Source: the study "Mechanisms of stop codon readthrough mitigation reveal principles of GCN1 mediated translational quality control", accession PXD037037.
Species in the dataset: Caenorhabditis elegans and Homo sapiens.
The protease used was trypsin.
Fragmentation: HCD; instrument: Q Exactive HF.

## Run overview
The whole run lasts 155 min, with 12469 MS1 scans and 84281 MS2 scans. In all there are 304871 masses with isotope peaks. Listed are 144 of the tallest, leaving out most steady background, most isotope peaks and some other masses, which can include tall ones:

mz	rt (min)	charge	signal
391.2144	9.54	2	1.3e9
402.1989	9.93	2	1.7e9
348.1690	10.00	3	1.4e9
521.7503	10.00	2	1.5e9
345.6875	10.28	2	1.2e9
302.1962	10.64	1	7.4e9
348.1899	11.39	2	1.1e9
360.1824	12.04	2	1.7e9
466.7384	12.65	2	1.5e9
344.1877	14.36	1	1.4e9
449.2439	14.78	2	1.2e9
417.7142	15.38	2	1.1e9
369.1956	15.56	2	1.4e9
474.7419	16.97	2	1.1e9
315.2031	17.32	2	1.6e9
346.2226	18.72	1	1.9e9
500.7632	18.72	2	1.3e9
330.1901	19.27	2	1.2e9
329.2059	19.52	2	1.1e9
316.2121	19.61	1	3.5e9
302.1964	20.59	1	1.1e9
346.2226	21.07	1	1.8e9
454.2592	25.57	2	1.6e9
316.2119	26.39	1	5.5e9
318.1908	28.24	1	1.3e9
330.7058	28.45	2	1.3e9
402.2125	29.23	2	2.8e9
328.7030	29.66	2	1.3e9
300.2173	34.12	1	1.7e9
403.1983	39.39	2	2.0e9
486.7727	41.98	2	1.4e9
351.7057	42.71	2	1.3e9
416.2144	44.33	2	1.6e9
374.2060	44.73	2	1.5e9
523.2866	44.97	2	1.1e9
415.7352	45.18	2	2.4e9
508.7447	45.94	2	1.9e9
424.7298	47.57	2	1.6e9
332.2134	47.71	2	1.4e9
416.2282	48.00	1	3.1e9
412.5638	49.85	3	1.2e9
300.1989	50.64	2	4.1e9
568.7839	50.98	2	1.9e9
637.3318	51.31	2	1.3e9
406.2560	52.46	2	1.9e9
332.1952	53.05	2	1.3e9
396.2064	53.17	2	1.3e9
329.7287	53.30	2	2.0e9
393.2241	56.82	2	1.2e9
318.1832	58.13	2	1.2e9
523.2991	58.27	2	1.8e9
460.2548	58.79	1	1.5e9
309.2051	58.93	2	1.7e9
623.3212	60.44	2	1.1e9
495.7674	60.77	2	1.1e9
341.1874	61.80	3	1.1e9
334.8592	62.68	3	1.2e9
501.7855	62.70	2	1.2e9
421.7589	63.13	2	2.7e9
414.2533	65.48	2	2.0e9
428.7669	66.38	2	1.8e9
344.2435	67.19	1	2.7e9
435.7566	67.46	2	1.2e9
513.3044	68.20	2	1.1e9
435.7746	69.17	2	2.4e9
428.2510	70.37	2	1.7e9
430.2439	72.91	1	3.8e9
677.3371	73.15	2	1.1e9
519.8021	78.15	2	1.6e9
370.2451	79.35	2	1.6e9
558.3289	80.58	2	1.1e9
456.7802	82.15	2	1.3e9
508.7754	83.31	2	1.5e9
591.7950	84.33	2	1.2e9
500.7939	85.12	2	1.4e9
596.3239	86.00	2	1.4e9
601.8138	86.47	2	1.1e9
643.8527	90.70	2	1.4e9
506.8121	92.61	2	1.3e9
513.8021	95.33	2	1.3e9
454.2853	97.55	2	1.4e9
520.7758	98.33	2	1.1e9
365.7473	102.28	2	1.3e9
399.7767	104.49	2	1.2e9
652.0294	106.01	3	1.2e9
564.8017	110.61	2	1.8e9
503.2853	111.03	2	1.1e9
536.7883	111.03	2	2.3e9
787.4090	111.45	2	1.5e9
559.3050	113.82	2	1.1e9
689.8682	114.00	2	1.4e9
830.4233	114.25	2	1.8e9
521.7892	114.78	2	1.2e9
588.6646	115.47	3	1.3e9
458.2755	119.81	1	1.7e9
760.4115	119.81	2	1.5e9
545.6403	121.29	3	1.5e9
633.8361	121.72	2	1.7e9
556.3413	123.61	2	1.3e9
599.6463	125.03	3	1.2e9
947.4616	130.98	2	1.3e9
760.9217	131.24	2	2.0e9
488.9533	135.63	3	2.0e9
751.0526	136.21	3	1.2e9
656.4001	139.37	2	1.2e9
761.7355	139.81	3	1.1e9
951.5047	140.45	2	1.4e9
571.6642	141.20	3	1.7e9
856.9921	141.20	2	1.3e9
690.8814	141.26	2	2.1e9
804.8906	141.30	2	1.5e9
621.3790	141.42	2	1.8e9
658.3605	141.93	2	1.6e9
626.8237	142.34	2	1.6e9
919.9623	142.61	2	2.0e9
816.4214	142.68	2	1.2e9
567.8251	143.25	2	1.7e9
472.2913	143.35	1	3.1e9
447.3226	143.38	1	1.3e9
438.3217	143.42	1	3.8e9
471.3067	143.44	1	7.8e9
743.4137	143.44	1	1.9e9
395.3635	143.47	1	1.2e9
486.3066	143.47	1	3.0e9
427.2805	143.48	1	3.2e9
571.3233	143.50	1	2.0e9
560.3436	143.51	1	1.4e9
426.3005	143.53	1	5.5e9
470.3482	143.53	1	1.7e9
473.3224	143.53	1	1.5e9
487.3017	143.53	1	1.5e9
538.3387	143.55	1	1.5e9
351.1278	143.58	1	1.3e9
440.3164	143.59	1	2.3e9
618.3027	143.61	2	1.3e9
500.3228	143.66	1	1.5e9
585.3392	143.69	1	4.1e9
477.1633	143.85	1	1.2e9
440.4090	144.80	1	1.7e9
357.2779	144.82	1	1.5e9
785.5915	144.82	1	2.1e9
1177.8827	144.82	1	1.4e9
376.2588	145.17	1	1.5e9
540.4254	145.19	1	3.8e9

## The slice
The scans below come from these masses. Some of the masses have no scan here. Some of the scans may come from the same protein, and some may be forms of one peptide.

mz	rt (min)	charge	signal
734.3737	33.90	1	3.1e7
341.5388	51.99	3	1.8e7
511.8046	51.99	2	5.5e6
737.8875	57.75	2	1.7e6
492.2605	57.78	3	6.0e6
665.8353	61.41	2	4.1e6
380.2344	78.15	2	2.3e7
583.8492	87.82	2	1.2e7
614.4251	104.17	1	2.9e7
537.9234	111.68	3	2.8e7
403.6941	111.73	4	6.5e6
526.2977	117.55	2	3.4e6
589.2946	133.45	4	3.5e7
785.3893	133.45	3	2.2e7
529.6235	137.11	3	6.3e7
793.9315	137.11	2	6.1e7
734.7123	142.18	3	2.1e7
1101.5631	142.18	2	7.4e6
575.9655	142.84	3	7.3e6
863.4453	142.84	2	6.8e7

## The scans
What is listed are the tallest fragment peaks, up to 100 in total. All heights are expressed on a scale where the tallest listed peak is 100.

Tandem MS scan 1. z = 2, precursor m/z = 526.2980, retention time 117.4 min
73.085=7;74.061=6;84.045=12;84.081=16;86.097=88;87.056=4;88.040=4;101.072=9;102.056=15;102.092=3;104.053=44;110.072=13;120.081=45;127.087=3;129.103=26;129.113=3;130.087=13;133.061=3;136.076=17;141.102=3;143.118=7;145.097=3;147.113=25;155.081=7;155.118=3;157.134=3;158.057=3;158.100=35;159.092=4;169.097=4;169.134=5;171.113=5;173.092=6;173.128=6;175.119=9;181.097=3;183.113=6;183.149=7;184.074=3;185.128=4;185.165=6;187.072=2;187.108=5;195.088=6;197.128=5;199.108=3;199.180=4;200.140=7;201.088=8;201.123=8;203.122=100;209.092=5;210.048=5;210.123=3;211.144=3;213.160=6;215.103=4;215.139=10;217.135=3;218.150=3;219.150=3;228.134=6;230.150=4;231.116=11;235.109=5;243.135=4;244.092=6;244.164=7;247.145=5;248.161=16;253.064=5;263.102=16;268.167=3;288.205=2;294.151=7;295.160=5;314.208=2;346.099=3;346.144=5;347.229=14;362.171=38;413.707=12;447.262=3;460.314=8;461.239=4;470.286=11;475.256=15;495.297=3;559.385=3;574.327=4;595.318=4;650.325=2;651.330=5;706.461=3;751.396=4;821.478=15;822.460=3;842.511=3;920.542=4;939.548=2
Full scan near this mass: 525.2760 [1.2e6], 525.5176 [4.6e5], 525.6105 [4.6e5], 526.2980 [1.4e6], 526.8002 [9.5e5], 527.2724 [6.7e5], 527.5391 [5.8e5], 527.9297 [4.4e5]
Ranking:
1) MVDFVIVTK (near certain)
From: Phosphatidate cytidylyltransferase, mitochondrial (Y71F9B.2, Q9N4G7)
Peaks accounted for: immonium T at 74.061; immonium K-NH3 at 84.081; immonium L/I at 86.097; immonium D at 88.040; immonium M at 104.053; immonium F at 120.081; y1-H2O at 129.103; y1-NH3 at 130.087; y1 at 147.113; int(VT-CO) at 173.128; int(VT-H2O) at 183.113; int(VI-CO) at 185.165; int(VD-CO) at 187.108; int(VT) at 201.123; a2 at 203.122; int(VI) at 213.160; int(VD) at 215.103; int(FV-CO) at 219.150; y2-H2O at 230.150; b2 at 231.116; int(DF-CO) at 235.109; int(FV) at 247.145; y2 at 248.161; int(DF) at 263.102; int(IVT) at 314.208; b3 at 346.144; y3 at 347.229; int(VDF) at 362.171; y4 at 460.314; int(VDFV) at 461.239; int(DFVI) at 475.256; y5 at 559.385; y7 at 821.478; y8 at 920.542

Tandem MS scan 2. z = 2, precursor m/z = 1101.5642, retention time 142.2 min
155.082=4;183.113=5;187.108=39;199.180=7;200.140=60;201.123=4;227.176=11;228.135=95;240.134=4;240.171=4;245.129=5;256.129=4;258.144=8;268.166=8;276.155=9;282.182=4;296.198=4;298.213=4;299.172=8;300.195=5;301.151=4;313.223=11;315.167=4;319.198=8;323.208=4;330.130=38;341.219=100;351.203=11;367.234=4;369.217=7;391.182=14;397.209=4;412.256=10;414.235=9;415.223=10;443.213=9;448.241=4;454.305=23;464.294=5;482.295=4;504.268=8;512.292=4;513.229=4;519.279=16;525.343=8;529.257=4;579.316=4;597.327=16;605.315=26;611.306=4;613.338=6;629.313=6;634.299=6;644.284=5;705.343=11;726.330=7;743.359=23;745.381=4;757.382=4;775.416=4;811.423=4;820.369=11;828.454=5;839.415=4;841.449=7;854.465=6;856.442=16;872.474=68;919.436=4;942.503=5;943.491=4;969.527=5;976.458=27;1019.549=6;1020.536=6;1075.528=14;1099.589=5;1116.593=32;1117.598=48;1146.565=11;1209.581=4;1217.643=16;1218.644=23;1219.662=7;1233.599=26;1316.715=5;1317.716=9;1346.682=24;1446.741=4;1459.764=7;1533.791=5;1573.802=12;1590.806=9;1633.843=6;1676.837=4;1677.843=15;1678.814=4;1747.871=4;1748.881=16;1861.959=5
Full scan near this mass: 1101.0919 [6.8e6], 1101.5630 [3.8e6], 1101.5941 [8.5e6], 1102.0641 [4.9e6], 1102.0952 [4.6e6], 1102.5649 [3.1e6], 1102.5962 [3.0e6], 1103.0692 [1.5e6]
Ranking:
1) VDDLK[Carboxymethyl]NILSAVGVDADAETAK (likely)
From: Large ribosomal subunit protein P2 (rplp-2.2, Q9U1X9), if the peptide is right
Peaks accounted for: a2 at 187.108; y2-H2O at 200.140; y2-NH3 at 201.123; int(AVG) at 228.135; int(SAV-H2O) at 240.134; int(SAV) at 258.144; int(SAVG) at 315.167; y3 at 319.198; b3 at 330.130; int(NIL) at 341.219; int(LK[Carboxymethyl]N) at 414.235; b4 at 443.213; y4 at 448.241; y5 at 519.279; y11-H2O(2+) at 529.257; b5-H2O at 611.306; b5 at 629.313; y6 at 634.299; y7 at 705.343; b6-NH3 at 726.330; b6 at 743.359; y8 at 820.369; b7-NH3 at 839.415; b7 at 856.442; y9 at 919.436; b8 at 969.527; y10 at 976.458; y11 at 1075.528; y12 at 1146.565; y13 at 1233.599; y14 at 1346.682; y15 at 1459.764; y16 at 1573.802

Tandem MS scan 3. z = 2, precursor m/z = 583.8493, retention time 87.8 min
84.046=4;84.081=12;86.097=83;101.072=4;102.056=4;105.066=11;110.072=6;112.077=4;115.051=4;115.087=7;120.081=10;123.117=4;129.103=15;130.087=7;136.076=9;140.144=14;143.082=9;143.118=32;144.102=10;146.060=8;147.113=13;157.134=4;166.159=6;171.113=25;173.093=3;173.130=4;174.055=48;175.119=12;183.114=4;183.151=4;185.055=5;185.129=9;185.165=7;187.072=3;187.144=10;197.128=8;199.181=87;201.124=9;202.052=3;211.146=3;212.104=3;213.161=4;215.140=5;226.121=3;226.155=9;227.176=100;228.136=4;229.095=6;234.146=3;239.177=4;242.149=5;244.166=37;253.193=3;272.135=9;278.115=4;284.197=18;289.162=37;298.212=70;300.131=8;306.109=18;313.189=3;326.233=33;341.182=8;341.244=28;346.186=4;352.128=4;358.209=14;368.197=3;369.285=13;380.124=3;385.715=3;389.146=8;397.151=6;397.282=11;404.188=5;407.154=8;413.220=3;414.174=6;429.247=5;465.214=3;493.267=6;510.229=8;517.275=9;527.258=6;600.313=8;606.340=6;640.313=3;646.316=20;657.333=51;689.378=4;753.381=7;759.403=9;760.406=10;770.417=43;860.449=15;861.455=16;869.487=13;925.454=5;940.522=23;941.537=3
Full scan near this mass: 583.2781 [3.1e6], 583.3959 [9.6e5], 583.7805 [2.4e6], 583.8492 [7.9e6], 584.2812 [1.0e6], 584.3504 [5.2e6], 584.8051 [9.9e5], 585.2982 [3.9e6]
Ranking:
1) LLAVLGGNANPK (near certain)
From: Large ribosomal subunit protein P2 (rplp-2.2, Q9U1X9)
Peaks accounted for: immonium K-NH3 at 84.081; immonium L/I at 86.097; int(GG) at 115.051; y1-H2O at 129.103; y1-NH3 at 130.087; int(AV-CO) at 143.118; y1 at 147.113; int(LA-CO) at 157.134; int(AV) at 171.113; int(LA) at 185.129; int(VL-CO) at 185.165; a2 at 199.181; int(NP) at 212.104; int(VL) at 213.161; y2-H2O at 226.155; b2 at 227.176; int(LGG) at 228.136; int(GGN) at 229.095; y2 at 244.166; int(LAV) at 284.197; b3 at 298.212; int(NAN) at 300.131; y3-NH3 at 341.182; y3 at 358.209; a4 at 369.285; y8(2+) at 385.715; b4 at 397.282; y4 at 429.247; y6 at 600.313; y7 at 657.333; y8 at 770.417; y9 at 869.487; y10 at 940.522

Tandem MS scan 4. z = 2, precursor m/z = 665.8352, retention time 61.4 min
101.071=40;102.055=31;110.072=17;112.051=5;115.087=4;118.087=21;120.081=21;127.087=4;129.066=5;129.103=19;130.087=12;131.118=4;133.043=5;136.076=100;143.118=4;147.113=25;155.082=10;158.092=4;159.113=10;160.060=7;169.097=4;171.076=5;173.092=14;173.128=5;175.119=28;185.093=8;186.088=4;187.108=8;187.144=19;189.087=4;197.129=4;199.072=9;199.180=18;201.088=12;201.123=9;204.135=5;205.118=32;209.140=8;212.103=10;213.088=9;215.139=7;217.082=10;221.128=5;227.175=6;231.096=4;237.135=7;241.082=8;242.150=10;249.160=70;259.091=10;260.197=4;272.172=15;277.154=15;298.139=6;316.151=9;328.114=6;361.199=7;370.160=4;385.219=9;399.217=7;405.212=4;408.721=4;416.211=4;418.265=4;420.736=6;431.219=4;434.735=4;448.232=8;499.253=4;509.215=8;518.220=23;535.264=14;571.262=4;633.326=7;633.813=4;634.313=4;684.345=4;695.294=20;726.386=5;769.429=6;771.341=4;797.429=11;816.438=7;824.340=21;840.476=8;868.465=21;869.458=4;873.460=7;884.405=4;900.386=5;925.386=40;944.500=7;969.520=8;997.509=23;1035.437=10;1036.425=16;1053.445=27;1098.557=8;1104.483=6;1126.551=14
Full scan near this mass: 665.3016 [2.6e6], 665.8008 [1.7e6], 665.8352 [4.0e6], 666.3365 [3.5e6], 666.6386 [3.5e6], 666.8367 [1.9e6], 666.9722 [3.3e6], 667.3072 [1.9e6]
Ranking:
1) LLGRDGNAAEESV (near certain)
From: GDP-fucose transporter (nstp-10, Q968A5)
Peaks accounted for: immonium E at 102.055; y1 at 118.087; y2-H2O at 187.108; a2 at 199.180; y2 at 205.118; b2 at 227.175; y3-H2O at 316.151; b8(2+) at 399.217; b9(2+) at 434.735; b10(2+) at 499.253; b7 at 726.386; a8 at 769.429; b8 at 797.429; b9 at 868.465; b10 at 997.509; a11 at 1098.557; y11 at 1104.483; b11 at 1126.551

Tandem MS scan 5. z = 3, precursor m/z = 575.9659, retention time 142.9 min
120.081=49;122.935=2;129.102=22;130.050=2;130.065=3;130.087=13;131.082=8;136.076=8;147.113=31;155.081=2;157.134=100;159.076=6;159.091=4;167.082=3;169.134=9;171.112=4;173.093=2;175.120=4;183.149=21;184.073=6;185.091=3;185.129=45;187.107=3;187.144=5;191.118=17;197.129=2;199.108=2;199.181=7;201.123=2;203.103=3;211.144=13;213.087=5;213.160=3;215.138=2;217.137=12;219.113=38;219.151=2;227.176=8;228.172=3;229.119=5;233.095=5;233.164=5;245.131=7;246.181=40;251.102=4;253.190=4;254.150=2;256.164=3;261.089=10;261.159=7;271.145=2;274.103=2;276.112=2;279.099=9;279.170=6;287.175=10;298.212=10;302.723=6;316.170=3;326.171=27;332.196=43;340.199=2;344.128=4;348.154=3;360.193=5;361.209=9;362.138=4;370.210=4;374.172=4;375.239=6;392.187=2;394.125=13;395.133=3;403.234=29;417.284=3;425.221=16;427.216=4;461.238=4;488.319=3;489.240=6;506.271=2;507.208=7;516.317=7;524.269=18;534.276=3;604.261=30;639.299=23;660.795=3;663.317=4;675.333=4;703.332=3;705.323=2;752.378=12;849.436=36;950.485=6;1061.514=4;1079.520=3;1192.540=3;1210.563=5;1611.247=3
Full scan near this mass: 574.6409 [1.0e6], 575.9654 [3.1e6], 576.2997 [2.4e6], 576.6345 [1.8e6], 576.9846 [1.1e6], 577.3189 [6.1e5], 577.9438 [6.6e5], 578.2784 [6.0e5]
Ranking:
1) AIFALMETPLDYDVK (near certain)
From: Annexin (nex-1, G5EEA8)
Peaks accounted for: immonium F at 120.081; y1-H2O at 129.102; y1-NH3 at 130.087; immonium Y at 136.076; y1 at 147.113; a2 at 157.134; int(TP-CO) at 171.112; int(PL-CO) at 183.149; b2 at 185.129; int(FA-CO) at 191.118; int(TP) at 199.108; int(LD-CO) at 201.123; int(PL) at 211.144; int(LM-CO) at 217.137; int(FA) at 219.113; y2-H2O at 228.172; int(LD) at 229.119; int(ME-CO) at 233.095; int(IF-CO) at 233.164; int(LM) at 245.131; y2 at 246.181; int(DY-CO) at 251.102; int(ME) at 261.089; int(IF) at 261.159; int(DY) at 279.099; int(ALM) at 316.170; int(PLD) at 326.171; b3 at 332.196; int(MET-H2O) at 344.128; y3 at 361.209; int(MET) at 362.138; int(LME) at 374.172; a4 at 375.239; int(DYD) at 394.125; b4 at 403.234; y7(2+) at 425.221; int(TPLD) at 427.216; a5 at 488.319; int(LDYD) at 507.208; b5 at 516.317; y4 at 524.269; int(PLDYD) at 604.261; y5 at 639.299; int(PLDYDV) at 703.332; y6 at 752.378; y7 at 849.436; y8 at 950.485; y9-H2O at 1061.514; y9 at 1079.520; y10 at 1210.563

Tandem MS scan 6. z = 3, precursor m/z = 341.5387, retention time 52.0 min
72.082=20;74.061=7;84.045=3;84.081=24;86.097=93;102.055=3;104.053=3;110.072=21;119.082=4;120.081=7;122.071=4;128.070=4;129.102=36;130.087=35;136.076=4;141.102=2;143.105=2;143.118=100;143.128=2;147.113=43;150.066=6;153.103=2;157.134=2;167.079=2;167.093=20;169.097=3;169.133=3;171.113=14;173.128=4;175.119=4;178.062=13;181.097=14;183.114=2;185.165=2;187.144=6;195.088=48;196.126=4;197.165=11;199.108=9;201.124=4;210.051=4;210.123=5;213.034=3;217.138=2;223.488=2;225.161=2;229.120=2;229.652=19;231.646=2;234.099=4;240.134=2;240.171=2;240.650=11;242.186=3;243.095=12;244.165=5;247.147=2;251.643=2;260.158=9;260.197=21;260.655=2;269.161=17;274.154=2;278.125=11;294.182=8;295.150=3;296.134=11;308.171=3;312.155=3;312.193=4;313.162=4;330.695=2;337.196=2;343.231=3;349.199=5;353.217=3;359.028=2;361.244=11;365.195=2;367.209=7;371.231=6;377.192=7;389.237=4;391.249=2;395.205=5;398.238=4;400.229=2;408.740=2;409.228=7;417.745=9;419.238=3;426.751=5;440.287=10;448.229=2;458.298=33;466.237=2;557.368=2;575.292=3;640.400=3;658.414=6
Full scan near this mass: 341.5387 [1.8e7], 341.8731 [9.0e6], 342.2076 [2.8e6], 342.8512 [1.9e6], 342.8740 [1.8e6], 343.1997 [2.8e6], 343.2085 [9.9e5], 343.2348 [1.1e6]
Ranking:
1) GLGHTVPTLK (near certain)
From: Isochorismatase domain-containing protein 1 (marb-1, Q20062)
Peaks accounted for: immonium V at 72.082; y1(2+) at 74.061; immonium K-NH3 at 84.081; immonium L/I at 86.097; immonium H at 110.072; y1-H2O at 129.102; y1-NH3 at 130.087; a2 at 143.118; y1 at 147.113; b2-H2O at 153.103; int(GH-CO) at 167.093; b2 at 171.113; int(TV-CO) at 173.128; int(PT-H2O) at 181.097; int(TV-H2O) at 183.114; int(GH) at 195.088; int(PT) at 199.108; int(TV) at 201.124; b3-H2O at 210.123; y4(2+) at 229.652; y2-H2O at 242.186; y2 at 260.197; b6-H2O(2+) at 274.154; int(GHT-H2O) at 278.125; int(PTL-H2O) at 294.182; int(GHT) at 296.134; int(LGH) at 308.171; int(PTL) at 312.193; a4 at 337.196; y3-H2O at 343.231; y3 at 361.244; b4 at 365.195; y7-H2O(2+) at 389.237; int(GHTV) at 395.205; y7(2+) at 398.238; y8-H2O(2+) at 417.745; y8(2+) at 426.751; y4-H2O at 440.287; b5-H2O at 448.229; y4 at 458.298; b5 at 466.237; y5 at 557.368; y6-H2O at 640.400; y6 at 658.414

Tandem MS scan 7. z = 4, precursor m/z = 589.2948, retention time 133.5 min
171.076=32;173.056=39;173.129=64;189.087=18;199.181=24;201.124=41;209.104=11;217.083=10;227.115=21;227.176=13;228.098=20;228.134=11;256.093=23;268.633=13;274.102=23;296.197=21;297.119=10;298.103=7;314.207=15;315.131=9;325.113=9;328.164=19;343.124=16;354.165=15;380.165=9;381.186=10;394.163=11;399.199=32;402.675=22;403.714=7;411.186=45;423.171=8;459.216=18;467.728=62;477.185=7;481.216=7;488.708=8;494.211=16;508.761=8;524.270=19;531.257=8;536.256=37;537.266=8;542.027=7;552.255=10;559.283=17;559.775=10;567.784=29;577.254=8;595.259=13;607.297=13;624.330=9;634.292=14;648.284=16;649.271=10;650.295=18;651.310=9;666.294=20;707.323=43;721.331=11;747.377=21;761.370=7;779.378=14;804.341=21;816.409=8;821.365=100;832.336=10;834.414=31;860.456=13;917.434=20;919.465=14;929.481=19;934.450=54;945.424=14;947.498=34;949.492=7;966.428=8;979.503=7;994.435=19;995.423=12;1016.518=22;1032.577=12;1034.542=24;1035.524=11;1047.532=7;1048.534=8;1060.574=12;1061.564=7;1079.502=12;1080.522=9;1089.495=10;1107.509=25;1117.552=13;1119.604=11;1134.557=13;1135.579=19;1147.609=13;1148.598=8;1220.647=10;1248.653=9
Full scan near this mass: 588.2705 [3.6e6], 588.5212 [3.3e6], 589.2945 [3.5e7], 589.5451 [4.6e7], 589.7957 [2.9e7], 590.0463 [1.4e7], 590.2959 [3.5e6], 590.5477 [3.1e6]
Ranking:
1) GDTSGAYRDALLSIINGNHATAH (near certain)
From: Annexin (nex-1, G5EEA8)
Peaks accounted for: int(TS-H2O) at 171.076; b2 at 173.056; int(LS-CO) at 173.129; int(TS) at 189.087; int(LL-CO) at 199.181; int(LS) at 201.124; y2-H2O at 209.104; int(DT) at 217.083; y2 at 227.115; int(LL) at 227.176; int(IN) at 228.134; b3-H2O at 256.093; y5(2+) at 268.633; b3 at 274.102; int(LLS-H2O) at 296.197; int(LLS) at 314.207; y3 at 328.164; b4-H2O at 343.124; y7(2+) at 354.165; int(GNHA) at 380.165; y4-H2O at 381.186; y4 at 399.199; y8-NH3(2+) at 402.675; y8(2+) at 411.186; int(NGNH) at 423.171; y9-NH3(2+) at 459.216; y9(2+) at 467.728; b10-H2O(2+) at 488.708; y10(2+) at 524.270; y5 at 536.256; y11(2+) at 567.784; y12(2+) at 624.330; y6 at 650.295; y7 at 707.323; y8-NH3 at 804.341; y8 at 821.365; y9-NH3 at 917.434; y9 at 934.450; a10 at 966.428; b10 at 994.435; y10 at 1047.532; y10 iso1 at 1048.534; b11-H2O at 1089.495; b11 at 1107.509; y11-NH3 at 1117.552; y11 at 1134.557

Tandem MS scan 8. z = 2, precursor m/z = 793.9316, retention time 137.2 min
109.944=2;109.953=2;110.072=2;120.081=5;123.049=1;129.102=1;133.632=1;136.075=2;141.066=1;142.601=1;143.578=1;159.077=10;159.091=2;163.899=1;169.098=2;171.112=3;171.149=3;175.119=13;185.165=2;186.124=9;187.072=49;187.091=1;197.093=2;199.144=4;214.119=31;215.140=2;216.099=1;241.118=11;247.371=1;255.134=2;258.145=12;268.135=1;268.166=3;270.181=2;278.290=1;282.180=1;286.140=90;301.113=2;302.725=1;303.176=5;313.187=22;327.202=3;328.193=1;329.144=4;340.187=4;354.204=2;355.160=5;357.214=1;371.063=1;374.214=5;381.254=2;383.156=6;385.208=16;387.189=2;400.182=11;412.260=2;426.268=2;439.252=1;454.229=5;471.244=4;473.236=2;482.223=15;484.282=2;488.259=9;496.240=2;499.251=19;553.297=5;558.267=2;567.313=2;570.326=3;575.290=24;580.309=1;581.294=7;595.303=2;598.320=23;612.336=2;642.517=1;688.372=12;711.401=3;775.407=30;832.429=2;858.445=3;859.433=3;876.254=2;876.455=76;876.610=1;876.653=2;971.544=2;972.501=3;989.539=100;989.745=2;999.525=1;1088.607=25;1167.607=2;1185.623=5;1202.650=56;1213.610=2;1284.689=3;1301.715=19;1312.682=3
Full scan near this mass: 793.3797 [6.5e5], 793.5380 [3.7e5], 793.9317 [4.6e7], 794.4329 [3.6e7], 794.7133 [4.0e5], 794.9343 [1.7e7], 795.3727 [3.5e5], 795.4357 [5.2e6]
Ranking:
1) DAVVNVITSISNAQR (near certain)
From: Annexin (nex-1, G5EEA8)
Peaks accounted for: a2 at 159.077; int(AV) at 171.112; int(VV-CO) at 171.149; y1 at 175.119; int(VN-CO) at 186.124; b2 at 187.072; int(VV) at 199.144; int(VN) at 214.119; int(IT) at 215.140; a3 at 258.145; int(AVV) at 270.181; b3 at 286.140; y2 at 303.176; int(VVN) at 313.187; int(NVI) at 327.202; a4 at 357.214; y3 at 374.214; b4 at 385.208; int(VNVI) at 426.268; b5-NH3 at 482.223; y4 at 488.259; b5 at 499.251; y5-NH3 at 558.267; a6 at 570.326; y5 at 575.290; b6-H2O at 580.309; b6-NH3 at 581.294; b6 at 598.320; y6 at 688.372; b7 at 711.401; y7 at 775.407; y8-H2O at 858.445; y8-NH3 at 859.433; y8 at 876.455; y9 at 989.539; y10 at 1088.607; y11-NH3 at 1185.623; y11 at 1202.650; b13 at 1284.689; y12 at 1301.715

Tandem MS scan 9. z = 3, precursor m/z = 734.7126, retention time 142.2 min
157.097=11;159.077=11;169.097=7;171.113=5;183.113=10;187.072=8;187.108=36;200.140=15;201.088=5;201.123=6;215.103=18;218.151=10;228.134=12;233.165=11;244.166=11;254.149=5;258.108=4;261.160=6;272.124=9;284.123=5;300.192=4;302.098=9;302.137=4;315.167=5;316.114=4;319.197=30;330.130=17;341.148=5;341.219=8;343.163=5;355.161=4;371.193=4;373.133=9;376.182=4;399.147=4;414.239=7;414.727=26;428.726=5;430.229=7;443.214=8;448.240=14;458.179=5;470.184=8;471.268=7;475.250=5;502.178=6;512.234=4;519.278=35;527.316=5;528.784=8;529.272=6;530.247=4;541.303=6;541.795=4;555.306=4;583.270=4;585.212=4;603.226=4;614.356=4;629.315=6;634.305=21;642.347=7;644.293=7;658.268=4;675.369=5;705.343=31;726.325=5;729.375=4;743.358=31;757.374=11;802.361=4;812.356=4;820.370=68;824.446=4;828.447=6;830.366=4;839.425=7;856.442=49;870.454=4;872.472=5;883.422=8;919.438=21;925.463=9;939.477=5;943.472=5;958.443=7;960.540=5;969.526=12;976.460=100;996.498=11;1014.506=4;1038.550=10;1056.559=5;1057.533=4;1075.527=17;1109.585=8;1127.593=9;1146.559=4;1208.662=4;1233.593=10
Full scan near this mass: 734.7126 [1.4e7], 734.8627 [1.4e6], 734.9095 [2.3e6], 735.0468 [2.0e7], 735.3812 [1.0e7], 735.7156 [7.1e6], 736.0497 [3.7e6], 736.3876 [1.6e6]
Ranking:
1) VDDLK[Carboxymethyl]NILSAVGVDADAETAK (likely)
From: Large ribosomal subunit protein P2 (rplp-2.2, Q9U1X9), if the peptide is right
Peaks accounted for: int(VG) at 157.097; int(SA) at 159.077; int(AV) at 171.113; int(DA) at 187.072; a2 at 187.108; y2-H2O at 200.140; int(AE) at 201.088; y2-NH3 at 201.123; b2 at 215.103; y2 at 218.151; int(NI) at 228.134; int(ADA) at 258.108; int(GVD) at 272.124; int(LK[Carboxymethyl]) at 300.192; int(DAD) at 302.098; a3 at 302.137; int(SAVG) at 315.167; int(DAE) at 316.114; y3 at 319.197; b3 at 330.130; int(NIL) at 341.219; int(GVDA) at 343.163; int(VGVD) at 371.193; int(LK[Carboxymethyl]N) at 414.239; b7(2+) at 428.726; y4-H2O at 430.229; b4 at 443.214; y4 at 448.240; y5 at 519.278; int(LK[Carboxymethyl]NI) at 527.316; b9(2+) at 528.784; int(DDLK[Carboxymethyl]) at 530.247; b5 at 629.315; y6 at 634.305; b12(2+) at 642.347; y7 at 705.343; b6-NH3 at 726.325; b6 at 743.358; y8-H2O at 802.361; y8 at 820.370; a7 at 828.447; b7 at 856.442; y9 at 919.438; y10-H2O at 958.443; b8 at 969.526; y10 at 976.460; b9-H2O at 1038.550; b9 at 1056.559; y11 at 1075.527; b10-H2O at 1109.585; b10 at 1127.593; y12 at 1146.559; b11-H2O at 1208.662; y13 at 1233.593

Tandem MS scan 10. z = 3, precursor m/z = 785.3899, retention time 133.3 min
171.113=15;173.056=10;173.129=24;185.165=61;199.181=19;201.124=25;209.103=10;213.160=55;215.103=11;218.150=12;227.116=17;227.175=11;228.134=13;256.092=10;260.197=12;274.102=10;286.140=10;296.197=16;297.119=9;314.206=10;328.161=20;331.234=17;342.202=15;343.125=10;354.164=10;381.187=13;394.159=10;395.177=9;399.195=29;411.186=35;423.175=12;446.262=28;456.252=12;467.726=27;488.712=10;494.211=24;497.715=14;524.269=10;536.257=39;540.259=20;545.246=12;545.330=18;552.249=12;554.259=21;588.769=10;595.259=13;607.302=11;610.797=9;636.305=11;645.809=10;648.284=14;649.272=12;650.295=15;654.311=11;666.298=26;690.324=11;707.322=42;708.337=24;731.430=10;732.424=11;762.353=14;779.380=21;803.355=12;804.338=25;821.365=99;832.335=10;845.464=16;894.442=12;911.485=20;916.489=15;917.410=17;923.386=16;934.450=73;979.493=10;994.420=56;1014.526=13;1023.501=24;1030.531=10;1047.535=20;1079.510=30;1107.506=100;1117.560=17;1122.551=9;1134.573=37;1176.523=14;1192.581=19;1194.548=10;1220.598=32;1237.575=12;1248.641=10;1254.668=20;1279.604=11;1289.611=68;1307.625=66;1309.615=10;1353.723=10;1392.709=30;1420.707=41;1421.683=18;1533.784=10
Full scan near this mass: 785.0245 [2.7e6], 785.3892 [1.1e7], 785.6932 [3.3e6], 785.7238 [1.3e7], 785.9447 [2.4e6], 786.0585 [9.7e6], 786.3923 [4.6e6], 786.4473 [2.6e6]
The same neutral mass as scan 7, in a different charge state and at about the same time. Recurring here: scan 7's y7(2+), y8, y8(2+), y9, y9(2+), y10, y10(2+) and y11.
Ranking:
1) GDTSGAYRDALLSIINGNHATAH (near certain)
From: Annexin (nex-1, G5EEA8)
Peaks accounted for: b2 at 173.056; int(LS-CO) at 173.129; int(LL-CO) at 199.181; int(LS) at 201.124; y2-H2O at 209.103; y2 at 227.116; int(LL) at 227.175; int(IN) at 228.134; b3-H2O at 256.092; b3 at 274.102; int(LLS-H2O) at 296.197; int(LLS) at 314.206; y3 at 328.161; b4-H2O at 343.125; y7(2+) at 354.164; y4-H2O at 381.187; y4 at 399.195; y8(2+) at 411.186; int(NGNH) at 423.175; y9(2+) at 467.726; b10-H2O(2+) at 488.712; b10(2+) at 497.715; y10(2+) at 524.269; y5 at 536.257; b11-H2O(2+) at 545.246; b11(2+) at 554.259; b12(2+) at 610.797; b13-NH3(2+) at 645.809; y6 at 650.295; b13(2+) at 654.311; y7 at 707.322; precursor-H2O(3+) at 779.380; y8-H2O at 803.355; y8-NH3 at 804.338; y8 at 821.365; b9 at 923.386; y9 at 934.450; b10 at 994.420; y10 at 1047.535; a11 at 1079.510; b11 at 1107.506; y11 at 1134.573; b12 at 1220.598; b13-H2O at 1289.611; b13 at 1307.625; a14 at 1392.709; b14 at 1420.707; b15 at 1533.784

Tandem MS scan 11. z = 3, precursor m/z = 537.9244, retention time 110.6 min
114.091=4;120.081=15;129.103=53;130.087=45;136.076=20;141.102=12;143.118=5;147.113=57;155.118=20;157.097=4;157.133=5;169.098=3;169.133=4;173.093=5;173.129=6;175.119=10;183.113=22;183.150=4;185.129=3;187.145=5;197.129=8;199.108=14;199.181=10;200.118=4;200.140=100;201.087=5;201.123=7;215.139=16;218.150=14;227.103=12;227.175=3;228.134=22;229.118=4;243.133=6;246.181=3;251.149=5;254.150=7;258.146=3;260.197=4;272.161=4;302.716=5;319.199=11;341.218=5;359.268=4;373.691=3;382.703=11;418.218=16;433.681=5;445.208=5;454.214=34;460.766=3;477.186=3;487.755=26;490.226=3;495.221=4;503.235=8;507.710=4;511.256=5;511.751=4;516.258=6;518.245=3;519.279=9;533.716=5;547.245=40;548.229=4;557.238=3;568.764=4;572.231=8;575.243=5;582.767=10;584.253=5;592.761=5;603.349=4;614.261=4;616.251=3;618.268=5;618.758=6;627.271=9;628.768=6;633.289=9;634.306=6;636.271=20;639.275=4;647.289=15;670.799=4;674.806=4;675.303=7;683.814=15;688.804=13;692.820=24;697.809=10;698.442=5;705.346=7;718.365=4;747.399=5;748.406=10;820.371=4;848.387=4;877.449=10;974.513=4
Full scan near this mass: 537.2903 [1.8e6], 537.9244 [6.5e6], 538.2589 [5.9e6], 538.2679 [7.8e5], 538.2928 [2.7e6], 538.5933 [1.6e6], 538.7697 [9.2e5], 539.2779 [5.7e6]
Ranking:
1) NILSAVGVDADAETAK with a calcium ion in place of two protons (+37.947 Da) (unlocalised) (very likely)
From: Large ribosomal subunit protein P2 (rplp-2.2, Q9U1X9)
Peaks accounted for: y1-H2O at 129.103; y1-NH3 at 130.087; y1 at 147.113; a2 at 200.140; y2-NH3 at 201.123; y2 at 218.150; b2 at 228.134; int(LSA-H2O) at 254.150; int(SAV) at 258.146; int(LSA) at 272.161; y3 at 319.199; b3 at 341.218; y10(2+) at 507.710; y5 at 519.279; y11-H2O(2+) at 548.229; y11(2+) at 557.238; y12-NH3(2+) at 584.253; y12(2+) at 592.761; y13-H2O(2+) at 627.271; y6 at 634.306; y13(2+) at 636.271; y14-H2O(2+) at 683.814; y14(2+) at 692.820; y7 at 705.346

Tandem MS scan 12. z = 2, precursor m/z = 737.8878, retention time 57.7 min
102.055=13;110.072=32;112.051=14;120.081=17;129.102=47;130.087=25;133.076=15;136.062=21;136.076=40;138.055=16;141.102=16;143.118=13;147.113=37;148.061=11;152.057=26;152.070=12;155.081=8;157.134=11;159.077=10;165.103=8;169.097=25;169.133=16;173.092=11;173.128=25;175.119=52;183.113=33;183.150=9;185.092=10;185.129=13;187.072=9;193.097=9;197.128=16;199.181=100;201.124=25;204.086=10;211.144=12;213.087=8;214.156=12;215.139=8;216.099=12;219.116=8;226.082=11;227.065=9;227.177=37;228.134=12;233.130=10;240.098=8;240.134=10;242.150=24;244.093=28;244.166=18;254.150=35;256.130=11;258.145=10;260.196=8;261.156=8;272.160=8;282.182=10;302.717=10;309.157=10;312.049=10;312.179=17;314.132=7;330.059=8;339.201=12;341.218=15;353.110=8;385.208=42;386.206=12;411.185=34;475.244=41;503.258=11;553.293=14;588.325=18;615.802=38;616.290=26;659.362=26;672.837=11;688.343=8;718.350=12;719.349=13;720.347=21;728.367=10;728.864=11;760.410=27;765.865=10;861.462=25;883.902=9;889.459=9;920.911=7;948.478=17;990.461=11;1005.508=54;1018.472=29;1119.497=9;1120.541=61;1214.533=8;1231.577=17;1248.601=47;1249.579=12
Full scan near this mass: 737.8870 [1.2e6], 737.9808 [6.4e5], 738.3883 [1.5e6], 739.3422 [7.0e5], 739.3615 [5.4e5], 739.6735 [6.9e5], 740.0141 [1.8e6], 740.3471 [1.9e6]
Ranking:
1) LIQDGSTTAIYHR (near certain)
From: Phosphatidate cytidylyltransferase, mitochondrial (Y71F9B.2, Q9N4G7)
Peaks accounted for: immonium H at 110.072; immonium Y at 136.076; y1 at 175.119; a2 at 199.181; b2 at 227.177; y2 at 312.179; y3 at 475.244; y9(2+) at 503.258; y4 at 588.325; y11-H2O(2+) at 615.802; y11-NH3(2+) at 616.290; y5 at 659.362; y12-NH3(2+) at 672.837; y6 at 760.410; y7 at 861.462; y8 at 948.478; y9 at 1005.508; y10 at 1120.541; y11-NH3 at 1231.577; y11 at 1248.601

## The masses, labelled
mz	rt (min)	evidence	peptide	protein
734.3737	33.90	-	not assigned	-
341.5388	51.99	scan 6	GLGHTVPTLK	marb-1
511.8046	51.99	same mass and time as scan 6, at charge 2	GLGHTVPTLK	marb-1
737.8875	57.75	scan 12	LIQDGSTTAIYHR	Y71F9B.2
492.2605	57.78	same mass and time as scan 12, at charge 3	LIQDGSTTAIYHR	Y71F9B.2
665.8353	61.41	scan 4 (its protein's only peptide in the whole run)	LLGRDGNAAEESV	nstp-10 (rests on one peptide)
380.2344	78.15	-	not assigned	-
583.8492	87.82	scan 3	LLAVLGGNANPK	rplp-2.2
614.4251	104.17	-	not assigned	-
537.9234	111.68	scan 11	NILSAVGVDADAETAK and a calcium ion in place of two protons (+37.947 Da), position not fixed by the fragments	rplp-2.2
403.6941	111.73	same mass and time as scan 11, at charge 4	NILSAVGVDADAETAK, carrying a calcium ion in place of two protons (+37.947 Da) at an undetermined site	rplp-2.2
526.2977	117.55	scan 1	MVDFVIVTK	Y71F9B.2
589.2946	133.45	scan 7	GDTSGAYRDALLSIINGNHATAH	nex-1
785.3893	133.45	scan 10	GDTSGAYRDALLSIINGNHATAH	nex-1
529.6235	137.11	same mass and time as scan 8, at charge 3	DAVVNVITSISNAQR	nex-1
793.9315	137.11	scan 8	DAVVNVITSISNAQR	nex-1
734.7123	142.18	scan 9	VDDLK[Carboxymethyl]NILSAVGVDADAETAK (uncertain)	rplp-2.2, if the peptide is right
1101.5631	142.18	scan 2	VDDLK[Carboxymethyl]NILSAVGVDADAETAK (uncertain)	rplp-2.2, if the peptide is right
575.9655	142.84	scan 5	AIFALMETPLDYDVK	nex-1
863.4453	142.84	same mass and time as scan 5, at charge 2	AIFALMETPLDYDVK	nex-1

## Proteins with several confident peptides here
- Scans 1 and 12: 2 peptides of Phosphatidate cytidylyltransferase, mitochondrial (Y71F9B.2, Q9N4G7). These scans cover residues 38-46 and 223-235 of its 321 residues.
- Scans 3 and 11: 2 peptides of Large ribosomal subunit protein P2 (rplp-2.2, Q9U1X9). These scans cover residues 8-19 and 25-40 of its 110 residues. Scans 2 and 9 may belong here too.
- Scans 5, 7, 8 and 10: 3 peptides of Annexin (nex-1, G5EEA8). These scans cover residues 33-47, 77-91 and 300-322 of its 322 residues.